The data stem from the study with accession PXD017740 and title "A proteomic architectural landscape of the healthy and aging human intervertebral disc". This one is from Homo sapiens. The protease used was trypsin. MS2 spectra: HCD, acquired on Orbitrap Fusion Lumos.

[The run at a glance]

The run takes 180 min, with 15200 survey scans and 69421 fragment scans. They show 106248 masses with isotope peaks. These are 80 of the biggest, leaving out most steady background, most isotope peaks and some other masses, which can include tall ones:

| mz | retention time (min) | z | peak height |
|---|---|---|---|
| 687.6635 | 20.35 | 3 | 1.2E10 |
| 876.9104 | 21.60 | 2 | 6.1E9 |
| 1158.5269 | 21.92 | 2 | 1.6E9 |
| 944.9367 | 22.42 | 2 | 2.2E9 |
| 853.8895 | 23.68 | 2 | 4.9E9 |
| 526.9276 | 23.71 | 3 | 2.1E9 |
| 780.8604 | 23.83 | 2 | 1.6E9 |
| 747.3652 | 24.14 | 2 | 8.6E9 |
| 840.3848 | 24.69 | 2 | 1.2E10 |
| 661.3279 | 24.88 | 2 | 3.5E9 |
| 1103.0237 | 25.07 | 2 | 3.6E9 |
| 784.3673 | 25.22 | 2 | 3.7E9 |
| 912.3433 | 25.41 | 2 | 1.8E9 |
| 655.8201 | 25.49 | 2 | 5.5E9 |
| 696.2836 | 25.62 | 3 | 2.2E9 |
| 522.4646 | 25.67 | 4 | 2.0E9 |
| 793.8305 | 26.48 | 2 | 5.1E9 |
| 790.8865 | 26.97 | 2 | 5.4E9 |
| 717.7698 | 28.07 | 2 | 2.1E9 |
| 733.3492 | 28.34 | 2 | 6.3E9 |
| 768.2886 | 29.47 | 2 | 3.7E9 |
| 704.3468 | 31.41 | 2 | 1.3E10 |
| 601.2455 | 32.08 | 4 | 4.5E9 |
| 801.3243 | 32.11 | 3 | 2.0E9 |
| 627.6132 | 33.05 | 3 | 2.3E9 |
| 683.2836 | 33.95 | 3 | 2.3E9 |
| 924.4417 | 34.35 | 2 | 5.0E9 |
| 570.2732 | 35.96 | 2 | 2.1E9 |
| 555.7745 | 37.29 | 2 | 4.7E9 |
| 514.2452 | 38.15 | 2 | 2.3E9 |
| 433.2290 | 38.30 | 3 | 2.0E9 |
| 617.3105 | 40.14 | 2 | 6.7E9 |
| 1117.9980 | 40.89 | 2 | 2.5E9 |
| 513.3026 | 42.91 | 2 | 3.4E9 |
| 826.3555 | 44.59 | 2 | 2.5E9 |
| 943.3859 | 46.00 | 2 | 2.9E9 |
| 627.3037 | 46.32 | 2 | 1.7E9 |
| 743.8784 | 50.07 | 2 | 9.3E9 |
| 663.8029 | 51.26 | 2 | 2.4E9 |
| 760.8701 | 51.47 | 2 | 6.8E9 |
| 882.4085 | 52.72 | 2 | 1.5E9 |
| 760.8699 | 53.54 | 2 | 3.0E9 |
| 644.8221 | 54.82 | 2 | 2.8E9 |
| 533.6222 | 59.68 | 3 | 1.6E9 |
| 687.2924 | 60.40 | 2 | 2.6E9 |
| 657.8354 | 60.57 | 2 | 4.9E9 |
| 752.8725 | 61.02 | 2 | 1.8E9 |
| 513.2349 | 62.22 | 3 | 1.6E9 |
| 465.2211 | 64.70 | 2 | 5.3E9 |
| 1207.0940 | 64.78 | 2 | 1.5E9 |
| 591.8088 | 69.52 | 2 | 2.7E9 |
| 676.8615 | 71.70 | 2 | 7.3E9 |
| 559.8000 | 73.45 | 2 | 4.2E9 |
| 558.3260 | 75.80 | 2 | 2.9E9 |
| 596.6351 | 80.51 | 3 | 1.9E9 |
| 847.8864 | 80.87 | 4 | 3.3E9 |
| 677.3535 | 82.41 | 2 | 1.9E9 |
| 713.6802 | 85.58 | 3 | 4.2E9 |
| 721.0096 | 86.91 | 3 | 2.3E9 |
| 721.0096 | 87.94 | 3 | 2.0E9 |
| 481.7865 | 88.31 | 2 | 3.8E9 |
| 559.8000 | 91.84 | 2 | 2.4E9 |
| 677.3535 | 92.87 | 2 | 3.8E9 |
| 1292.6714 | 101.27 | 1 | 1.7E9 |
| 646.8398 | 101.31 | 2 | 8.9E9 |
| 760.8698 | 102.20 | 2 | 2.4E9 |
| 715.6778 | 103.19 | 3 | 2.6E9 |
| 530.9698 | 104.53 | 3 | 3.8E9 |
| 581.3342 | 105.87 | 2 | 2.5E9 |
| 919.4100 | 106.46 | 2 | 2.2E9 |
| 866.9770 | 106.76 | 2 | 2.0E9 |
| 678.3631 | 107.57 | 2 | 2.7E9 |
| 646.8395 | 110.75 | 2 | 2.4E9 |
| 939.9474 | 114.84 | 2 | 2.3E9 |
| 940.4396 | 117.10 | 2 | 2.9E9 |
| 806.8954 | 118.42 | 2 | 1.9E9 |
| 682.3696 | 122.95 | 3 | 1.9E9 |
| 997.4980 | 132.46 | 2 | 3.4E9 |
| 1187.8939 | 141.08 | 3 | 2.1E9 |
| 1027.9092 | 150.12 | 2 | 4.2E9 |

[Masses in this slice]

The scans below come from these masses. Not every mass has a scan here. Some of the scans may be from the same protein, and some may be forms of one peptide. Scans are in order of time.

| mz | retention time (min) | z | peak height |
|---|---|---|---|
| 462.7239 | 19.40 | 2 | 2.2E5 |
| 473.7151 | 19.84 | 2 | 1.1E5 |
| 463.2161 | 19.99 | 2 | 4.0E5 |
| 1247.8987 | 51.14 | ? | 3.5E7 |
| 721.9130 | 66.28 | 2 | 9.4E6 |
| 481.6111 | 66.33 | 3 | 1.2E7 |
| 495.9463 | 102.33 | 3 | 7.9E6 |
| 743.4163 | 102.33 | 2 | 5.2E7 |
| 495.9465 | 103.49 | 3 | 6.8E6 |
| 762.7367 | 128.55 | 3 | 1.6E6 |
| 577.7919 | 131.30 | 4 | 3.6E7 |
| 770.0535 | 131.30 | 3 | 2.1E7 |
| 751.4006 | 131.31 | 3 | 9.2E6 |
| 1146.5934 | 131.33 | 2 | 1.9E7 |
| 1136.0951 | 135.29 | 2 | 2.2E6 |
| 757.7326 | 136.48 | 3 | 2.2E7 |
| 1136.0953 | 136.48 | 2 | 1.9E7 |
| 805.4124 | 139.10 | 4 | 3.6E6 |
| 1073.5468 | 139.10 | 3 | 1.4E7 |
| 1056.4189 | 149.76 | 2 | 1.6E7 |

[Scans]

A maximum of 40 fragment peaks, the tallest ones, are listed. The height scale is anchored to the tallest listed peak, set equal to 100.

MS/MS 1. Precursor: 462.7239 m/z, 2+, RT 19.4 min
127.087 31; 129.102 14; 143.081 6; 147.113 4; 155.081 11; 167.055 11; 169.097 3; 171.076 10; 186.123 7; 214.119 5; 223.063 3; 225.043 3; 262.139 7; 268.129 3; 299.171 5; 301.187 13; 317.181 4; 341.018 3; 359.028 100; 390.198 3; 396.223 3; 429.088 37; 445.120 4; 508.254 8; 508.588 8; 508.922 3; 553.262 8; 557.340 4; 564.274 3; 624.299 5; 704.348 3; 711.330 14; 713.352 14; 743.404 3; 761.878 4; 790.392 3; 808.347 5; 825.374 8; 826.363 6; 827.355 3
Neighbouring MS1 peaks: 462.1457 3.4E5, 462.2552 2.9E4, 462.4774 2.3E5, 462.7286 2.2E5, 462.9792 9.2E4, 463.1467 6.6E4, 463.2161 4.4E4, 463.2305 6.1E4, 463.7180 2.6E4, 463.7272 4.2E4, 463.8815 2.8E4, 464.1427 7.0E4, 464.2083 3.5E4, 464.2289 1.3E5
Candidate: VNSAYQDK
Certainty: firm
Source protein: Aggrecan core protein (ACAN, P16112)
Fragment matches:
127.087 31 <unknown>; 129.102 14 <y1-H2O>; 143.081 6 <unknown>; 147.113 4 <y1>; 155.081 11 <unknown>; 167.055 11 <unknown>; 169.097 3 <unknown>; 171.076 10 <unknown>; 186.123 7 <a2>; 214.119 5 <b2>; 223.063 3 <unknown>; 225.043 3 <unknown>; 262.139 7 <y2>; 268.129 3 <y4-H2O++>; 299.171 5 <unknown>; 301.187 13 <unknown>; 317.181 4 <unknown>; 341.018 3 <unknown>; 359.028 100 <unknown>; 390.198 3 <y3>; 396.223 3 <unknown>; 429.088 37 <unknown>; 445.120 4 <unknown>; 508.254 8 <unknown>; 508.588 8 <unknown>; 508.922 3 <unknown>; 553.262 8 <y4>; 557.340 4 <unknown>; 564.274 3 <unknown>; 624.299 5 <y5>; 704.348 3 <unknown>; 711.330 14 <y6>; 713.352 14 <unknown>; 743.404 3 <unknown>; 761.878 4 <unknown>; 790.392 3 <unknown>; 808.347 5 <y7-NH3>; 825.374 8 <y7>; 826.363 6 <unknown>; 827.355 3 <unknown>

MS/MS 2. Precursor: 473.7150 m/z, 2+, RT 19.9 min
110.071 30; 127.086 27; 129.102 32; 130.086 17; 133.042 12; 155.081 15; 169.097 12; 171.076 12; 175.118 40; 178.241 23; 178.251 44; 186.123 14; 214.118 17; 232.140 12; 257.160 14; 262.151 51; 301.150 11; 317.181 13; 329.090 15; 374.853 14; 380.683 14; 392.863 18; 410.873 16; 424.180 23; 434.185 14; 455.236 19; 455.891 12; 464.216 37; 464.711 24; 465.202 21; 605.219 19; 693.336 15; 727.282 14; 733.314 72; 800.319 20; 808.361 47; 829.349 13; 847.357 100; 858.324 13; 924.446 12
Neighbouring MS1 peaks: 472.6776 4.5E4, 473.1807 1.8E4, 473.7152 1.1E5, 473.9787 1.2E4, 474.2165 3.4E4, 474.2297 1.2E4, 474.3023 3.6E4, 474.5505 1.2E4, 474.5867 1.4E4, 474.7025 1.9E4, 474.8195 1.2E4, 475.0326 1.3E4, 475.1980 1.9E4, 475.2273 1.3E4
Against scan 1, this peptide measures about 21.98 Da heavier. Recurring here: scan 1's b2. Moved by the same mass: that scan's y6 to 733.31, y7 to 847.36.
Candidate: VNSAYQDK, carrying a sodium ion in place of a proton (+21.982 Da) at an undetermined site
Certainty: good
Source protein: Aggrecan core protein (ACAN, P16112)
Fragment matches:
110.071 30 <unknown>; 127.086 27 <unknown>; 129.102 32 <y1-H2O>; 130.086 17 <y1-NH3>; 133.042 12 <unknown>; 155.081 15 <unknown>; 169.097 12 <unknown>; 171.076 12 <unknown>; 175.118 40 <unknown>; 178.241 23 <unknown>; 178.251 44 <unknown>; 186.123 14 <a2>; 214.118 17 <b2>; 232.140 12 <unknown>; 257.160 14 <unknown>; 262.151 51 <unknown>; 301.150 11 <b3>; 317.181 13 <unknown>; 329.090 15 <unknown>; 374.853 14 <unknown>; 380.683 14 <unknown>; 392.863 18 <unknown>; 410.873 16 <unknown>; 424.180 23 <y7++>; 434.185 14 <unknown>; 455.236 19 <unknown>; 455.891 12 <unknown>; 464.216 37 <unknown>; 464.711 24 <precursor-H2O++>; 465.202 21 <precursor-NH3++>; 605.219 19 <unknown>; 693.336 15 <unknown>; 727.282 14 <unknown>; 733.314 72 <y6>; 800.319 20 <b7>; 808.361 47 <unknown>; 829.349 13 <y7-H2O>; 847.357 100 <y7>; 858.324 13 <unknown>; 924.446 12 <unknown>

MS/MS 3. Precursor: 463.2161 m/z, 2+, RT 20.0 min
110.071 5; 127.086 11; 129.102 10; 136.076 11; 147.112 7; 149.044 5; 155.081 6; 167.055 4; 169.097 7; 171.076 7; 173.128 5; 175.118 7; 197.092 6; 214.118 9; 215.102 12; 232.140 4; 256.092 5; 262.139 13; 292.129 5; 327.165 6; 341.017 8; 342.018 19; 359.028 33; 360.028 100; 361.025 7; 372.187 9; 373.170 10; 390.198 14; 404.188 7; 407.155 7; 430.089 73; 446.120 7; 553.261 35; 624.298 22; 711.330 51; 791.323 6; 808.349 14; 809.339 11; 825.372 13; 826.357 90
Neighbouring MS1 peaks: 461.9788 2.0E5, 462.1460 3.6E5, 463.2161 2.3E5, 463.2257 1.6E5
Relative to scan 1, the neutral mass is about 0.98 Da heavier. Shared peaks include scan 1's y1, y2, y3, y4, y5 and y6. Moved by the same mass: that scan's b2 to 215.10, y7 to 826.36.
Candidate: VN(deam)SAYQDK
Certainty: firm
Source protein: Aggrecan core protein (ACAN, P16112)
Fragment matches:
110.071 5 <unknown>; 127.086 11 <unknown>; 129.102 10 <y1-H2O>; 136.076 11 <Imm-Y>; 147.112 7 <y1>; 149.044 5 <unknown>; 155.081 6 <unknown>; 167.055 4 <unknown>; 169.097 7 <unknown>; 171.076 7 <unknown>; 173.128 5 <unknown>; 175.118 7 <unknown>; 197.092 6 <b2-H2O>; 214.118 9 <unknown>; 215.102 12 <b2>; 232.140 4 <unknown>; 256.092 5 <unknown>; 262.139 13 <y2>; 292.129 5 <YQ internal>; 327.165 6 <unknown>; 341.017 8 <unknown>; 342.018 19 <unknown>; 359.028 33 <unknown>; 360.028 100 <unknown>; 361.025 7 <unknown>; 372.187 9 <y3-H2O>; 373.170 10 <b4>; 390.198 14 <y3>; 404.188 7 <unknown>; 407.155 7 <YQD internal>; 430.089 73 <unknown>; 446.120 7 <unknown>; 553.261 35 <y4>; 624.298 22 <y5>; 711.330 51 <y6>; 791.323 6 <unknown>; 808.349 14 <y7-H2O>; 809.339 11 <unknown>; 825.372 13 <unknown>; 826.357 90 <y7>

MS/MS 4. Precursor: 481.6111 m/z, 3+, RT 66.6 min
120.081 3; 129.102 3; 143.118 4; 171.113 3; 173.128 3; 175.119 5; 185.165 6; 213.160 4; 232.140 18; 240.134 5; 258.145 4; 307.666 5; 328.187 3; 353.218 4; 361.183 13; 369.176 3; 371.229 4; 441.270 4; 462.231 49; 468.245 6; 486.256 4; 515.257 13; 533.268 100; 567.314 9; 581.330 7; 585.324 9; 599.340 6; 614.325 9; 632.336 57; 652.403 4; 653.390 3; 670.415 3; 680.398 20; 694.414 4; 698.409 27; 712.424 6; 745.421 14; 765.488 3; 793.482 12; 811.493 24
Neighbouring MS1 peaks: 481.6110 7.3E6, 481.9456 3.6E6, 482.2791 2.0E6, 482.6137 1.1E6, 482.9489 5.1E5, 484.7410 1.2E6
Candidate: EKEVVLLVATEGR
Certainty: firm
Source protein: Aggrecan core protein (ACAN, P16112)
Fragment matches:
120.081 3 <unknown>; 129.102 3 <unknown>; 143.118 4 <VA-CO internal>; 171.113 3 <VA internal>; 173.128 3 <unknown>; 175.119 5 <y1>; 185.165 6 <VL-CO internal>; 213.160 4 <VL internal>; 232.140 18 <y2>; 240.134 5 <b2-H2O>; 258.145 4 <b2>; 307.666 5 <y6-H2O++>; 328.187 3 <EVV internal>; 353.218 4 <unknown>; 361.183 13 <y3>; 369.176 3 <b3-H2O>; 371.229 4 <unknown>; 441.270 4 <EVVL internal>; 462.231 49 <y4>; 468.245 6 <b4-H2O>; 486.256 4 <b4>; 515.257 13 <y5-H2O>; 533.268 100 <y5>; 567.314 9 <b5-H2O>; 581.330 7 <unknown>; 585.324 9 <b5>; 599.340 6 <unknown>; 614.325 9 <y6-H2O>; 632.336 57 <y6>; 652.403 4 <unknown>; 653.390 3 <unknown>; 670.415 3 <a6>; 680.398 20 <b6-H2O>; 694.414 4 <unknown>; 698.409 27 <b6>; 712.424 6 <unknown>; 745.421 14 <y7>; 765.488 3 <unknown>; 793.482 12 <b7-H2O>; 811.493 24 <b7>

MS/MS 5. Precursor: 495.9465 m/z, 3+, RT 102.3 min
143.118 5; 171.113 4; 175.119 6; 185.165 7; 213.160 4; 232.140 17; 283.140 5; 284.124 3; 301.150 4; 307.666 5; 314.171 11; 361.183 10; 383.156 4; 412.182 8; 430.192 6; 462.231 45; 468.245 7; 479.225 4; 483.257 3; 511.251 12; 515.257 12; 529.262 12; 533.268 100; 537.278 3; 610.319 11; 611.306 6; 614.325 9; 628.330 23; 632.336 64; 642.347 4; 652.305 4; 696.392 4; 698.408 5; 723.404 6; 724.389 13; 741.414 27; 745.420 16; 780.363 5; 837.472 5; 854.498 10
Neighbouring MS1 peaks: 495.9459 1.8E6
Candidate: (carb)-EKEVVLLVATEGR
Certainty: tentative
Lower-ranked matches: EK(carb)EVVLLVATEGR - tentative
Source protein: Aggrecan core protein (ACAN, P16112)
Fragment matches for the leading candidate:
143.118 5 <VA-CO internal>; 171.113 4 <VA internal>; 175.119 6 <y1>; 185.165 7 <VL-CO internal>; 213.160 4 <VL internal>; 232.140 17 <y2>; 283.140 5 <b2-H2O>; 284.124 3 <b2-NH3>; 301.150 4 <b2>; 307.666 5 <y6-H2O++>; 314.171 11 <unknown>; 361.183 10 <y3>; 383.156 4 <unknown>; 412.182 8 <b3-H2O>; 430.192 6 <b3>; 462.231 45 <y4>; 468.245 7 <unknown>; 479.225 4 <unknown>; 483.257 3 <unknown>; 511.251 12 <b4-H2O>; 515.257 12 <y5-H2O>; 529.262 12 <b4>; 533.268 100 <y5>; 537.278 3 <unknown>; 610.319 11 <b5-H2O>; 611.306 6 <b5-NH3>; 614.325 9 <y6-H2O>; 628.330 23 <b5>; 632.336 64 <y6>; 642.347 4 <unknown>; 652.305 4 <unknown>; 696.392 4 <unknown>; 698.408 5 <unknown>; 723.404 6 <b6-H2O>; 724.389 13 <b6-NH3>; 741.414 27 <b6>; 745.420 16 <y7>; 780.363 5 <unknown>; 837.472 5 <b7-NH3>; 854.498 10 <b7>

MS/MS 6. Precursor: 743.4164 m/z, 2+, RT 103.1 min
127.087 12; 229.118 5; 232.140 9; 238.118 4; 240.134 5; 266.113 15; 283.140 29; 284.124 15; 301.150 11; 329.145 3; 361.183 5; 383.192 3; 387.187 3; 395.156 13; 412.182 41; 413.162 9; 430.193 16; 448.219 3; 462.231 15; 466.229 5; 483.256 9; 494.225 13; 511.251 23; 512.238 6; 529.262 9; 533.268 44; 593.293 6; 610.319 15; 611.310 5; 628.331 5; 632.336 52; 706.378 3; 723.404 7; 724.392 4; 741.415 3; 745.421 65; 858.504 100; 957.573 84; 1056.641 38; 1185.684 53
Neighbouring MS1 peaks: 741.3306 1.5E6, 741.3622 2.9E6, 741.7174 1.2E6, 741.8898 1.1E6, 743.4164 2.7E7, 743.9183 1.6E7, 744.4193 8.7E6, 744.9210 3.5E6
Compared with scan 4, this peptide measures about 43.01 Da heavier. The peaks in common include that scan's y2, y3, y4, y5, y6 and y7. Shifted by that mass: that scan's b2 to 301.15, b4 to 529.26, b5 to 628.33, b6 to 741.42.
Candidate: EK(carb)EVVLLVATEGR
Certainty: good
Source protein: Aggrecan core protein (ACAN, P16112)
Fragment matches:
127.087 12 <unknown>; 229.118 5 <EV internal>; 232.140 9 <y2>; 238.118 4 <unknown>; 240.134 5 <unknown>; 266.113 15 <unknown>; 283.140 29 <b2-H2O>; 284.124 15 <b2-NH3>; 301.150 11 <b2>; 329.145 3 <unknown>; 361.183 5 <y3>; 383.192 3 <unknown>; 387.187 3 <unknown>; 395.156 13 <unknown>; 412.182 41 <b3-H2O>; 413.162 9 <b3-NH3>; 430.193 16 <b3>; 448.219 3 <unknown>; 462.231 15 <y4>; 466.229 5 <unknown>; 483.256 9 <unknown>; 494.225 13 <unknown>; 511.251 23 <b4-H2O>; 512.238 6 <b4-NH3>; 529.262 9 <b4>; 533.268 44 <y5>; 593.293 6 <unknown>; 610.319 15 <b5-H2O>; 611.310 5 <b5-NH3>; 628.331 5 <b5>; 632.336 52 <y6>; 706.378 3 <unknown>; 723.404 7 <b6-H2O>; 724.392 4 <b6-NH3>; 741.415 3 <b6>; 745.421 65 <y7>; 858.504 100 <y8>; 957.573 84 <y9>; 1056.641 38 <y10>; 1185.684 53 <y11>

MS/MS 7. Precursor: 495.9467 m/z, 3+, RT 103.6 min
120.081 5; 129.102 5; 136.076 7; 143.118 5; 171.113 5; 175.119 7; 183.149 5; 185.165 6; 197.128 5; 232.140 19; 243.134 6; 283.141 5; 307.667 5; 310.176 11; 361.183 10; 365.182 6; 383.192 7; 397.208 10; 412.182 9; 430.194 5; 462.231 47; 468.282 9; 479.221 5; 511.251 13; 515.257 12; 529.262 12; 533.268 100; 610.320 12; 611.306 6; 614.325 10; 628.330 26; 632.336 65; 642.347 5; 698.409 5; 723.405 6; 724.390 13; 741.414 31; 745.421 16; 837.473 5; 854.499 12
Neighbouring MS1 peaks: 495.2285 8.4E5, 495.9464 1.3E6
The same neutral mass as scan 6, at another charge. A modification may sit on another residue here, which would move the fragments between the two sites. The peaks in common include scan 6's b5, b6, y2, y3, y4, y5, y6 and y7.
Candidate: (carb)-EKEVVLLVATEGR
Certainty: fair
Lower-ranked matches: EK(carb)EVVLLVATEGR - speculative
Source protein: Aggrecan core protein (ACAN, P16112)
Fragment matches for the leading candidate:
120.081 5 <unknown>; 129.102 5 <unknown>; 136.076 7 <unknown>; 143.118 5 <VA-CO internal>; 171.113 5 <VA internal>; 175.119 7 <y1>; 183.149 5 <unknown>; 185.165 6 <unknown>; 197.128 5 <unknown>; 232.140 19 <y2>; 243.134 6 <unknown>; 283.141 5 <b2-H2O>; 307.667 5 <y6-H2O++>; 310.176 11 <unknown>; 361.183 10 <y3>; 365.182 6 <unknown>; 383.192 7 <unknown>; 397.208 10 <unknown>; 412.182 9 <b3-H2O>; 430.194 5 <b3>; 462.231 47 <y4>; 468.282 9 <b8-H2O++>; 479.221 5 <unknown>; 511.251 13 <b4-H2O>; 515.257 12 <y5-H2O>; 529.262 12 <b4>; 533.268 100 <y5>; 610.320 12 <b5-H2O>; 611.306 6 <b5-NH3>; 614.325 10 <y6-H2O>; 628.330 26 <b5>; 632.336 65 <y6>; 642.347 5 <unknown>; 698.409 5 <unknown>; 723.405 6 <b6-H2O>; 724.390 13 <b6-NH3>; 741.414 31 <b6>; 745.421 16 <y7>; 837.473 5 <b7-NH3>; 854.499 12 <b7>

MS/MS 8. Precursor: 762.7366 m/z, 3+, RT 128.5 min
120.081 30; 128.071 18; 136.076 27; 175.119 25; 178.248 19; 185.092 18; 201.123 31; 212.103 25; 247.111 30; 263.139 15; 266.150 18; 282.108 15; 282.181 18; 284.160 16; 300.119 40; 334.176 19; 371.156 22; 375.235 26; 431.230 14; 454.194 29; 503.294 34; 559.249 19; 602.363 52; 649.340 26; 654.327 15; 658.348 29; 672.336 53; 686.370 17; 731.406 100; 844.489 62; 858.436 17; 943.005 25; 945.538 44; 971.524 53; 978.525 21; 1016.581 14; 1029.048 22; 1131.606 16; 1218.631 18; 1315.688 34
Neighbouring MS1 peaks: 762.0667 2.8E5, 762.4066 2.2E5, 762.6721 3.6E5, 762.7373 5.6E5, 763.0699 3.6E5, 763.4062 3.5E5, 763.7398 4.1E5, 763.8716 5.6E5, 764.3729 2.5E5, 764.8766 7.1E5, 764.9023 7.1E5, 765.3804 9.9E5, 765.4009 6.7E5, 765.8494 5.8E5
Candidate: VSLP(ox)NYPAIPSDATLEVQSLR
Certainty: tentative
Lower-ranked matches: VSLPNYP(ox)AIPSDATLEVQSLR - speculative
Source protein: Aggrecan core protein (ACAN, P16112), if the peptide is right
Fragment matches for the leading candidate:
120.081 30 <unknown>; 128.071 18 <unknown>; 136.076 27 <Imm-Y>; 175.119 25 <y1>; 178.248 19 <unknown>; 185.092 18 <PS internal>; 201.123 31 <SL internal>; 212.103 25 <unknown>; 247.111 30 <unknown>; 263.139 15 <unknown>; 266.150 18 <unknown>; 282.108 15 <PSD-H2O internal>; 282.181 18 <b3-H2O>; 284.160 16 <unknown>; 300.119 40 <PSD internal>; 334.176 19 <unknown>; 371.156 22 <PSDA internal>; 375.235 26 <y3>; 431.230 14 <unknown>; 454.194 29 <unknown>; 503.294 34 <y4>; 559.249 19 <P(ox)NYPA internal>; 602.363 52 <y5>; 649.340 26 <y12-H2O++>; 654.327 15 <unknown>; 658.348 29 <y12++>; 672.336 53 <b6-H2O>; 686.370 17 <unknown>; 731.406 100 <y6>; 844.489 62 <y7>; 858.436 17 <b8>; 943.005 25 <unknown>; 945.538 44 <y8>; 971.524 53 <b9>; 978.525 21 <unknown>; 1016.581 14 <y9>; 1029.048 22 <unknown>; 1131.606 16 <y10>; 1218.631 18 <y11>; 1315.688 34 <y12>

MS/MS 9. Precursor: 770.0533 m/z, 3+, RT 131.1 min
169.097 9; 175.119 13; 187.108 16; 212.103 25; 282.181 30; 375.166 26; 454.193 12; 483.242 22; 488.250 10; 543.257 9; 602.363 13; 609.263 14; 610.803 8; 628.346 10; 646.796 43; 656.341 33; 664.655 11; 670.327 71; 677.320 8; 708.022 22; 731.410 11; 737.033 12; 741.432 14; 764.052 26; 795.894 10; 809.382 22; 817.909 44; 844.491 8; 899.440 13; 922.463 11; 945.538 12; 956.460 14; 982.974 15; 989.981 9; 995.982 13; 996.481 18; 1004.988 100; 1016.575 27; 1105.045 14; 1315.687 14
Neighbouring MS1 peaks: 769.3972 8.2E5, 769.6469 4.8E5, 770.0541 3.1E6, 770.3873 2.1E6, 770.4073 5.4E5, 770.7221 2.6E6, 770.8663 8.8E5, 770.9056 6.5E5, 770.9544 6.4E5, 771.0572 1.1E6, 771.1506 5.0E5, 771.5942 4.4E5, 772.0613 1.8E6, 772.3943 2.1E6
Candidate: VSLPNYPAIPSDATLEVQSLR + a calcium ion in place of two protons (+37.947 Da) (site open)
Certainty: good
Source protein: Aggrecan core protein (ACAN, P16112)
Fragment matches:
169.097 9 <b2-H2O>; 175.119 13 <y1>; 187.108 16 <b2>; 212.103 25 <PN internal>; 282.181 30 <b3-H2O>; 375.166 26 <PNY internal>; 454.193 12 <unknown>; 483.242 22 <unknown>; 488.250 10 <LPNY internal>; 543.257 9 <PNYPA internal>; 602.363 13 <y5>; 609.263 14 <unknown>; 610.803 8 <unknown>; 628.346 10 <unknown>; 646.796 43 <unknown>; 656.341 33 <b6-H2O>; 664.655 11 <unknown>; 670.327 71 <y18+++>; 677.320 8 <y12++>; 708.022 22 <y19+++>; 731.410 11 <y6>; 737.033 12 <y20+++>; 741.432 14 <unknown>; 764.052 26 <precursor-H2O+++>; 795.894 10 <unknown>; 809.382 22 <unknown>; 817.909 44 <y15++>; 844.491 8 <y7>; 899.440 13 <y16++>; 922.463 11 <unknown>; 945.538 12 <y8>; 956.460 14 <y17++>; 982.974 15 <unknown>; 989.981 9 <unknown>; 995.982 13 <y18-H2O++>; 996.481 18 <y18-NH3++>; 1004.988 100 <y18++>; 1016.575 27 <y9>; 1105.045 14 <y20++>; 1315.687 14 <unknown>

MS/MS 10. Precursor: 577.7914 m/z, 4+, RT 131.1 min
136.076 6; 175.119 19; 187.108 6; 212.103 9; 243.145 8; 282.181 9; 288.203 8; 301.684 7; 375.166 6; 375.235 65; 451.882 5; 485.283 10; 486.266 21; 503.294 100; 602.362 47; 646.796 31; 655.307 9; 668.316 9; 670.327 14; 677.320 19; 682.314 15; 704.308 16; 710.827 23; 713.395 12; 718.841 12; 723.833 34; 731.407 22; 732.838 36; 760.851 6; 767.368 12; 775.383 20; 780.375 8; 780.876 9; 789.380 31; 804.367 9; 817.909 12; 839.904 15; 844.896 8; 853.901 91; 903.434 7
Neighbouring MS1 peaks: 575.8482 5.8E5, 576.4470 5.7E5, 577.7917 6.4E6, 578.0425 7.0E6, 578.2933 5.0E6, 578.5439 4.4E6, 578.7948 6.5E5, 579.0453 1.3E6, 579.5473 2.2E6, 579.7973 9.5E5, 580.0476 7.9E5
Candidate: VSLPNYPAIPSDATLEVQSLR + a calcium ion in place of two protons (+37.947 Da) (site open)
Certainty: tentative
Source protein: Aggrecan core protein (ACAN, P16112), if the peptide is right
Fragment matches:
136.076 6 <Imm-Y>; 175.119 19 <y1>; 187.108 6 <b2>; 212.103 9 <PN internal>; 243.145 8 <y4-H2O++>; 282.181 9 <b3-H2O>; 288.203 8 <y2>; 301.684 7 <y5++>; 375.166 6 <PNY internal>; 375.235 65 <y3>; 451.882 5 <unknown>; 485.283 10 <y4-H2O>; 486.266 21 <y4-NH3>; 503.294 100 <y4>; 602.362 47 <y5>; 646.796 31 <unknown>; 655.307 9 <unknown>; 668.316 9 <y12-H2O++>; 670.327 14 <unknown>; 677.320 19 <y12++>; 682.314 15 <unknown>; 704.308 16 <unknown>; 710.827 23 <unknown>; 713.395 12 <y6-H2O>; 718.841 12 <unknown>; 723.833 34 <unknown>; 731.407 22 <y6>; 732.838 36 <unknown>; 760.851 6 <unknown>; 767.368 12 <unknown>; 775.383 20 <unknown>; 780.375 8 <unknown>; 780.876 9 <unknown>; 789.380 31 <unknown>; 804.367 9 <unknown>; 817.909 12 <y15++>; 839.904 15 <unknown>; 844.896 8 <unknown>; 853.901 91 <unknown>; 903.434 7 <unknown>

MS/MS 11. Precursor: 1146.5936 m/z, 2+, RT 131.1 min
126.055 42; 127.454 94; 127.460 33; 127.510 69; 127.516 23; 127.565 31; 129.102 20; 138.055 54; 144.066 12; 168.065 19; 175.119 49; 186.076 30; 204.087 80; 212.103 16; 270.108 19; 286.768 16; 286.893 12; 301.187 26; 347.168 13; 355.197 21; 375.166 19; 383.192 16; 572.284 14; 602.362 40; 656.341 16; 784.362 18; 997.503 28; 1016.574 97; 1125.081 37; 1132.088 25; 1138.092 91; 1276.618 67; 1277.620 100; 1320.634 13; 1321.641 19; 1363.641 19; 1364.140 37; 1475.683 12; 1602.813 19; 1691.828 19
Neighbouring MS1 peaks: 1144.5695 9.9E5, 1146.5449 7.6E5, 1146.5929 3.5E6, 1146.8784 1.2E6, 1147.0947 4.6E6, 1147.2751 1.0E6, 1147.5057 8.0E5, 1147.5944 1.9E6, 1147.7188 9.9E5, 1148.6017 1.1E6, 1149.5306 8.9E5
Candidate: VSLPNYPAIPSDATLEVQSLR and a sodium ion in place of a proton (+21.982 Da), position not fixed by the fragments
Certainty: tentative
Source protein: Aggrecan core protein (ACAN, P16112), if the peptide is right
Fragment matches:
126.055 42 <unknown>; 127.454 94 <unknown>; 127.460 33 <unknown>; 127.510 69 <unknown>; 127.516 23 <unknown>; 127.565 31 <unknown>; 129.102 20 <unknown>; 138.055 54 <unknown>; 144.066 12 <unknown>; 168.065 19 <unknown>; 175.119 49 <y1>; 186.076 30 <unknown>; 204.087 80 <unknown>; 212.103 16 <unknown>; 270.108 19 <unknown>; 286.768 16 <unknown>; 286.893 12 <unknown>; 301.187 26 <unknown>; 347.168 13 <unknown>; 355.197 21 <unknown>; 375.166 19 <PNY internal>; 383.192 16 <unknown>; 572.284 14 <unknown>; 602.362 40 <y5>; 656.341 16 <b6-H2O>; 784.362 18 <unknown>; 997.503 28 <unknown>; 1016.574 97 <y9>; 1125.081 37 <unknown>; 1132.088 25 <unknown>; 1138.092 91 <precursor-NH3++>; 1276.618 67 <b12>; 1277.620 100 <b12 isotope>; 1320.634 13 <y12-NH3>; 1321.641 19 <y12-NH3 isotope>; 1363.641 19 <unknown>; 1364.140 37 <unknown>; 1475.683 12 <unknown>; 1602.813 19 <unknown>; 1691.828 19 <unknown>

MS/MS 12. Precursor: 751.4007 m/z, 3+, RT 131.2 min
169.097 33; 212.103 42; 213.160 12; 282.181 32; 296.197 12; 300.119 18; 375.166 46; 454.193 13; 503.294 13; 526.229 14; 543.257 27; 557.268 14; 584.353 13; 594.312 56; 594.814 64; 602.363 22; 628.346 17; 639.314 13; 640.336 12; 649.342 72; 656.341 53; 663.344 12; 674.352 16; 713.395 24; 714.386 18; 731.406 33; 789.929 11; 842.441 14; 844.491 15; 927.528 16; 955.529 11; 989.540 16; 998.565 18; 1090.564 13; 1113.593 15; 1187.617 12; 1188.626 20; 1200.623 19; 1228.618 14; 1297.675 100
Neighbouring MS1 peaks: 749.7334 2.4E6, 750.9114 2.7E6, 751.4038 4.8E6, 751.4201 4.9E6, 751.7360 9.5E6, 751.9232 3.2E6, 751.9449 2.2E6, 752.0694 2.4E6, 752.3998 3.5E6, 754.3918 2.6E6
Relative to scan 9, the neutral mass is about 55.96 Da lighter. Recurring here: scan 9's y5, y6 and y7. Moved by the same mass, divided by the ion's charge: that scan's y12++ to 649.34, y15++ to 789.93.
Candidate: VSLPNYPAIPSDAT(-h2o)LEVQSLR
Certainty: good
Source protein: Aggrecan core protein (ACAN, P16112)
Fragment matches:
169.097 33 <b2-H2O>; 212.103 42 <PN internal>; 213.160 12 <unknown>; 282.181 32 <b3-H2O>; 296.197 12 <unknown>; 300.119 18 <PSD internal>; 375.166 46 <PNY internal>; 454.193 13 <PSDAT(-h2o) internal>; 503.294 13 <y4>; 526.229 14 <unknown>; 543.257 27 <PNYPA internal>; 557.268 14 <unknown>; 584.353 13 <y5-H2O>; 594.312 56 <unknown>; 594.814 64 <unknown>; 602.363 22 <y5>; 628.346 17 <unknown>; 639.314 13 <unknown>; 640.336 12 <y12-H2O++>; 649.342 72 <y12++>; 656.341 53 <b6-H2O>; 663.344 12 <unknown>; 674.352 16 <b6>; 713.395 24 <y6-H2O>; 714.386 18 <unknown>; 731.406 33 <y6>; 789.929 11 <y15++>; 842.441 14 <b8>; 844.491 15 <y7>; 927.528 16 <y8>; 955.529 11 <b9>; 989.540 16 <unknown>; 998.565 18 <y9>; 1090.564 13 <unknown>; 1113.593 15 <y10>; 1187.617 12 <unknown>; 1188.626 20 <unknown>; 1200.623 19 <y11>; 1228.618 14 <unknown>; 1297.675 100 <y12>

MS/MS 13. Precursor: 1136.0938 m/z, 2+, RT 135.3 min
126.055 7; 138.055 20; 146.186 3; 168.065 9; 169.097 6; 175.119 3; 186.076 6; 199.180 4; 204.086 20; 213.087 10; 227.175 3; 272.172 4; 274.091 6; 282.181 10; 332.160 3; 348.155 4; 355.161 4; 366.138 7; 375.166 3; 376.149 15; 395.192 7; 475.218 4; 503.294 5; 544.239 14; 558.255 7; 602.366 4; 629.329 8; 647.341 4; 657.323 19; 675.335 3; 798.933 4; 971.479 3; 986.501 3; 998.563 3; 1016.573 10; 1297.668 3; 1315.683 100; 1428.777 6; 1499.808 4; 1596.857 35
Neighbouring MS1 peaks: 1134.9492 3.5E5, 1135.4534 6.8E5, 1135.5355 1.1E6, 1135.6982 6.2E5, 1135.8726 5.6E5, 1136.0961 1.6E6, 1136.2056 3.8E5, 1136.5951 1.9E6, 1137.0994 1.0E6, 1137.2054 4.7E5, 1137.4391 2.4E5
Compared with scan 9, this peptide measures about 36.97 Da lighter. Recurring here: scan 9's y1, y5 and y9. Moved by the same mass, divided by the ion's charge: scan 9's y18++ to 986.50.
Candidate: VSLPN(deam)YPAIPSDATLEVQSLR
Certainty: good
Source protein: Aggrecan core protein (ACAN, P16112)
Fragment matches:
126.055 7 <unknown>; 138.055 20 <unknown>; 146.186 3 <unknown>; 168.065 9 <unknown>; 169.097 6 <b2-H2O>; 175.119 3 <y1>; 186.076 6 <unknown>; 199.180 4 <unknown>; 204.086 20 <unknown>; 213.087 10 <PN(deam) internal>; 227.175 3 <unknown>; 272.172 4 <unknown>; 274.091 6 <unknown>; 282.181 10 <b3-H2O>; 332.160 3 <YPA internal>; 348.155 4 <unknown>; 355.161 4 <unknown>; 366.138 7 <unknown>; 375.166 3 <unknown>; 376.149 15 <PN(deam)Y internal>; 395.192 7 <unknown>; 475.218 4 <unknown>; 503.294 5 <y4>; 544.239 14 <PN(deam)YPA internal>; 558.255 7 <unknown>; 602.366 4 <y5>; 629.329 8 <unknown>; 647.341 4 <a6>; 657.323 19 <b6-H2O>; 675.335 3 <b6>; 798.933 4 <y15++>; 971.479 3 <unknown>; 986.501 3 <y18++>; 998.563 3 <y9-H2O>; 1016.573 10 <y9>; 1297.668 3 <y12-H2O>; 1315.683 100 <y12>; 1428.777 6 <y13>; 1499.808 4 <y14>; 1596.857 35 <y15>

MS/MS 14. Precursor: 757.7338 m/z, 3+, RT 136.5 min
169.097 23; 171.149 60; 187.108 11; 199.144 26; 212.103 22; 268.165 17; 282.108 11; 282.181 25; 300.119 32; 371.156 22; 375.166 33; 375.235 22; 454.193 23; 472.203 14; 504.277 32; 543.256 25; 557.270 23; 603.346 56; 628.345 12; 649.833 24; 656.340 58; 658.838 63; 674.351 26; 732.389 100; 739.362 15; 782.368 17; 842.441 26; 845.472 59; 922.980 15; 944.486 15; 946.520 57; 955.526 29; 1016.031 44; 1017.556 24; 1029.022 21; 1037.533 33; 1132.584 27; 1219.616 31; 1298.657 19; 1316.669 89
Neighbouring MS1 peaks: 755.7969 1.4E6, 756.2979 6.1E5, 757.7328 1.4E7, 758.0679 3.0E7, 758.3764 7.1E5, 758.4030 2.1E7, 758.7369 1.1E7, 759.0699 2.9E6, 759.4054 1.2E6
Against scan 12, the neutral mass is about 19.00 Da heavier. Shared peaks include that scan's b6, b8 and b9. Shifted by that mass: scan 12's y8 to 946.52, y9 to 1017.56, y10 to 1132.58, y11 to 1219.62, y12 to 1316.67.
Candidate: VSLPNYPAIPSDATLEVQ(deam)SLR
Certainty: firm
Source protein: Aggrecan core protein (ACAN, P16112)
Fragment matches:
169.097 23 <b2-H2O>; 171.149 60 <unknown>; 187.108 11 <b2>; 199.144 26 <unknown>; 212.103 22 <PN internal>; 268.165 17 <unknown>; 282.108 11 <PSD-H2O internal>; 282.181 25 <b3-H2O>; 300.119 32 <PSD internal>; 371.156 22 <PSDA internal>; 375.166 33 <PNY internal>; 375.235 22 <y3>; 454.193 23 <unknown>; 472.203 14 <PSDAT internal>; 504.277 32 <y4>; 543.256 25 <PNYPA internal>; 557.270 23 <unknown>; 603.346 56 <y5>; 628.345 12 <unknown>; 649.833 24 <y12-H2O++>; 656.340 58 <b6-H2O>; 658.838 63 <y12++>; 674.351 26 <b6>; 732.389 100 <y6>; 739.362 15 <unknown>; 782.368 17 <unknown>; 842.441 26 <b8>; 845.472 59 <y7>; 922.980 15 <unknown>; 944.486 15 <unknown>; 946.520 57 <y8>; 955.526 29 <b9>; 1016.031 44 <unknown>; 1017.556 24 <y9>; 1029.022 21 <unknown>; 1037.533 33 <unknown>; 1132.584 27 <y10>; 1219.616 31 <y11>; 1298.657 19 <y12-H2O>; 1316.669 89 <y12>

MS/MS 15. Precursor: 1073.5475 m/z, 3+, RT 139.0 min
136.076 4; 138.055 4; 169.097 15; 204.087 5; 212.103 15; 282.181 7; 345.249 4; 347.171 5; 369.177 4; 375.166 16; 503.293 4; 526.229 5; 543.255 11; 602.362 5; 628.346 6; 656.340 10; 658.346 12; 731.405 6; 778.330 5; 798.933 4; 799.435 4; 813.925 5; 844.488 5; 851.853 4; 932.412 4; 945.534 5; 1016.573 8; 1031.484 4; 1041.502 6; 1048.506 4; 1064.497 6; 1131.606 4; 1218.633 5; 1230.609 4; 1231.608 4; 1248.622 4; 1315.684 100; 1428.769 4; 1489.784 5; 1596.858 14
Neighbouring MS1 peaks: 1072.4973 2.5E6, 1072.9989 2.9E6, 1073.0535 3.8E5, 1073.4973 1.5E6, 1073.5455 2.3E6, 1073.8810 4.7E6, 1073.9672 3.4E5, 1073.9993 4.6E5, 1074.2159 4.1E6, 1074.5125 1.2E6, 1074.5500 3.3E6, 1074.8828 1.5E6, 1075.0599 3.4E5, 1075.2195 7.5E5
Compared with scan 9, the neutral mass is about 910.48 Da heavier. Recurring here: scan 9's y5, y6, y7, y8 and y9.
Candidate: VNSAYQDK(carb)VSLPNYPAIPSDATLEVQSLR
Certainty: fair
Lower-ranked matches: (carb)-VNSAYQDKVSLPNYPAIPSDATLEVQSLR - speculative
Source protein: Aggrecan core protein (ACAN, P16112)
Fragment matches for the leading candidate:
136.076 4 <Imm-Y>; 138.055 4 <unknown>; 169.097 15 <PA internal>; 204.087 5 <unknown>; 212.103 15 <PN internal>; 282.181 7 <PAI internal>; 345.249 4 <unknown>; 347.171 5 <unknown>; 369.177 4 <unknown>; 375.166 16 <PNY internal>; 503.293 4 <y4>; 526.229 5 <unknown>; 543.255 11 <PNYPA internal>; 602.362 5 <y5>; 628.346 6 <unknown>; 656.340 10 <PNYPAI internal>; 658.346 12 <y12++>; 731.405 6 <y6>; 778.330 5 <b7>; 798.933 4 <y15++>; 799.435 4 <y15++ isotope>; 813.925 5 <unknown>; 844.488 5 <y7>; 851.853 4 <unknown>; 932.412 4 <b8-NH3>; 945.534 5 <y8>; 1016.573 8 <y9>; 1031.484 4 <b9-NH3>; 1041.502 6 <unknown>; 1048.506 4 <b9>; 1064.497 6 <unknown>; 1131.606 4 <y10>; 1218.633 5 <y11>; 1230.609 4 <b11-H2O>; 1231.608 4 <b11-H2O isotope>; 1248.622 4 <b11>; 1315.684 100 <y12>; 1428.769 4 <y13>; 1489.784 5 <unknown>; 1596.858 14 <y15>

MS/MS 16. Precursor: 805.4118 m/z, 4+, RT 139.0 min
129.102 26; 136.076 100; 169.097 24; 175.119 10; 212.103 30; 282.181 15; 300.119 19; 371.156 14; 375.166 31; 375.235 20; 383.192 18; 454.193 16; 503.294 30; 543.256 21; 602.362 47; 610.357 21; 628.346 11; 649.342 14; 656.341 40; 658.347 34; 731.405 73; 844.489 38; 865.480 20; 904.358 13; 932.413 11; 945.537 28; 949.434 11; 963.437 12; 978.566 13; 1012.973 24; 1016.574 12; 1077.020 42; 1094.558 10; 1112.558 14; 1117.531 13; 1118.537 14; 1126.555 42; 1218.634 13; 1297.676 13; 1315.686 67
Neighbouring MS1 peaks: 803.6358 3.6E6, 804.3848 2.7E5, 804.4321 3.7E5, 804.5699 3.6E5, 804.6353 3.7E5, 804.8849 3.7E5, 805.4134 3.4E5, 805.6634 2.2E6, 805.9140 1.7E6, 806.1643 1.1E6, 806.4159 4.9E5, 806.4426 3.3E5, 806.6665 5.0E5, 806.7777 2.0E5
Candidate: VNSAYQDK(carb)VSLPNYPAIPSDATLEVQSLR
Certainty: speculative
Source protein: Aggrecan core protein (ACAN, P16112), if the peptide is right
Fragment matches:
129.102 26 <unknown>; 136.076 100 <Imm-Y>; 169.097 24 <PA internal>; 175.119 10 <y1>; 212.103 30 <PN internal>; 282.181 15 <PAI internal>; 300.119 19 <PSD internal>; 371.156 14 <PSDA internal>; 375.166 31 <PNY internal>; 375.235 20 <y3>; 383.192 18 <unknown>; 454.193 16 <unknown>; 503.294 30 <y4>; 543.256 21 <PNYPA internal>; 602.362 47 <y5>; 610.357 21 <unknown>; 628.346 11 <unknown>; 649.342 14 <y12-H2O++>; 656.341 40 <PNYPAI internal>; 658.347 34 <y12++>; 731.405 73 <y6>; 844.489 38 <y7>; 865.480 20 <unknown>; 904.358 13 <unknown>; 932.413 11 <b8-NH3>; 945.537 28 <y8>; 949.434 11 <b8>; 963.437 12 <unknown>; 978.566 13 <unknown>; 1012.973 24 <unknown>; 1016.574 12 <y9>; 1077.020 42 <unknown>; 1094.558 10 <unknown>; 1112.558 14 <unknown>; 1117.531 13 <b10-H2O>; 1118.537 14 <b10-H2O isotope>; 1126.555 42 <unknown>; 1218.634 13 <y11>; 1297.676 13 <y12-H2O>; 1315.686 67 <y12>

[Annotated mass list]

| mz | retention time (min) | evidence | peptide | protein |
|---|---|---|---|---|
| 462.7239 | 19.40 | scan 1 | VNSAYQDK | ACAN |
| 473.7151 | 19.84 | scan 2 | VNSAYQDK with a sodium ion in place of a proton (+21.982 Da); the site is not settled | ACAN |
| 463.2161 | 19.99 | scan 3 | VN(deam)SAYQDK | ACAN |
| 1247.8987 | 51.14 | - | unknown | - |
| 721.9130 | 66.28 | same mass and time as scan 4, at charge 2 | EKEVVLLVATEGR | ACAN |
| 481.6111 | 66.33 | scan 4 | EKEVVLLVATEGR | ACAN |
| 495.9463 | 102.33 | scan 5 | (carb)-EKEVVLLVATEGR (site uncertain) | ACAN |
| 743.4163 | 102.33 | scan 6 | EK(carb)EVVLLVATEGR | ACAN |
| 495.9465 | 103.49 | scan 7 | (carb)-EKEVVLLVATEGR (site uncertain) | ACAN |
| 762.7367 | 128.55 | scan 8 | VSLP(ox)NYPAIPSDATLEVQSLR (uncertain) | ACAN, if the peptide is right |
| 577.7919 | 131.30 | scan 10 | VSLPNYPAIPSDATLEVQSLR plus a calcium ion in place of two protons (+37.947 Da), site not determined (only a guess) | ACAN, if the peptide is right |
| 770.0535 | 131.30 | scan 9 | VSLPNYPAIPSDATLEVQSLR and a calcium ion in place of two protons (+37.947 Da), position not fixed by the fragments | ACAN |
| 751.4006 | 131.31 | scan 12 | VSLPNYPAIPSDAT(-h2o)LEVQSLR | ACAN |
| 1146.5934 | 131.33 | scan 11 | VSLPNYPAIPSDATLEVQSLR + a sodium ion in place of a proton (+21.982 Da) (site open) (only a guess) | ACAN, if the peptide is right |
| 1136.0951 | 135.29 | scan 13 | VSLPN(deam)YPAIPSDATLEVQSLR | ACAN |
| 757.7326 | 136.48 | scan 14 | VSLPNYPAIPSDATLEVQ(deam)SLR | ACAN |
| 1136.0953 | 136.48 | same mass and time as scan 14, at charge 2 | VSLPNYPAIPSDATLEVQ(deam)SLR | ACAN |
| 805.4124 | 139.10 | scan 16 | VNSAYQDK(carb)VSLPNYPAIPSDATLEVQSLR (only a guess) | ACAN, if the peptide is right |
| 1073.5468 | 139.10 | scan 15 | VNSAYQDK(carb)VSLPNYPAIPSDATLEVQSLR (site uncertain) | ACAN |
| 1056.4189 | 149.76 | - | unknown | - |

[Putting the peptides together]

- Scans 1, 2, 3, 4, 5, 6, 7, 9, 12, 13, 14 and 15: 4 peptides of Aggrecan core protein (ACAN, P16112). These scans cover residues 81-93 and 96-124 of its 2530 residues. Scans 8, 10, 11 and 16 may belong here too.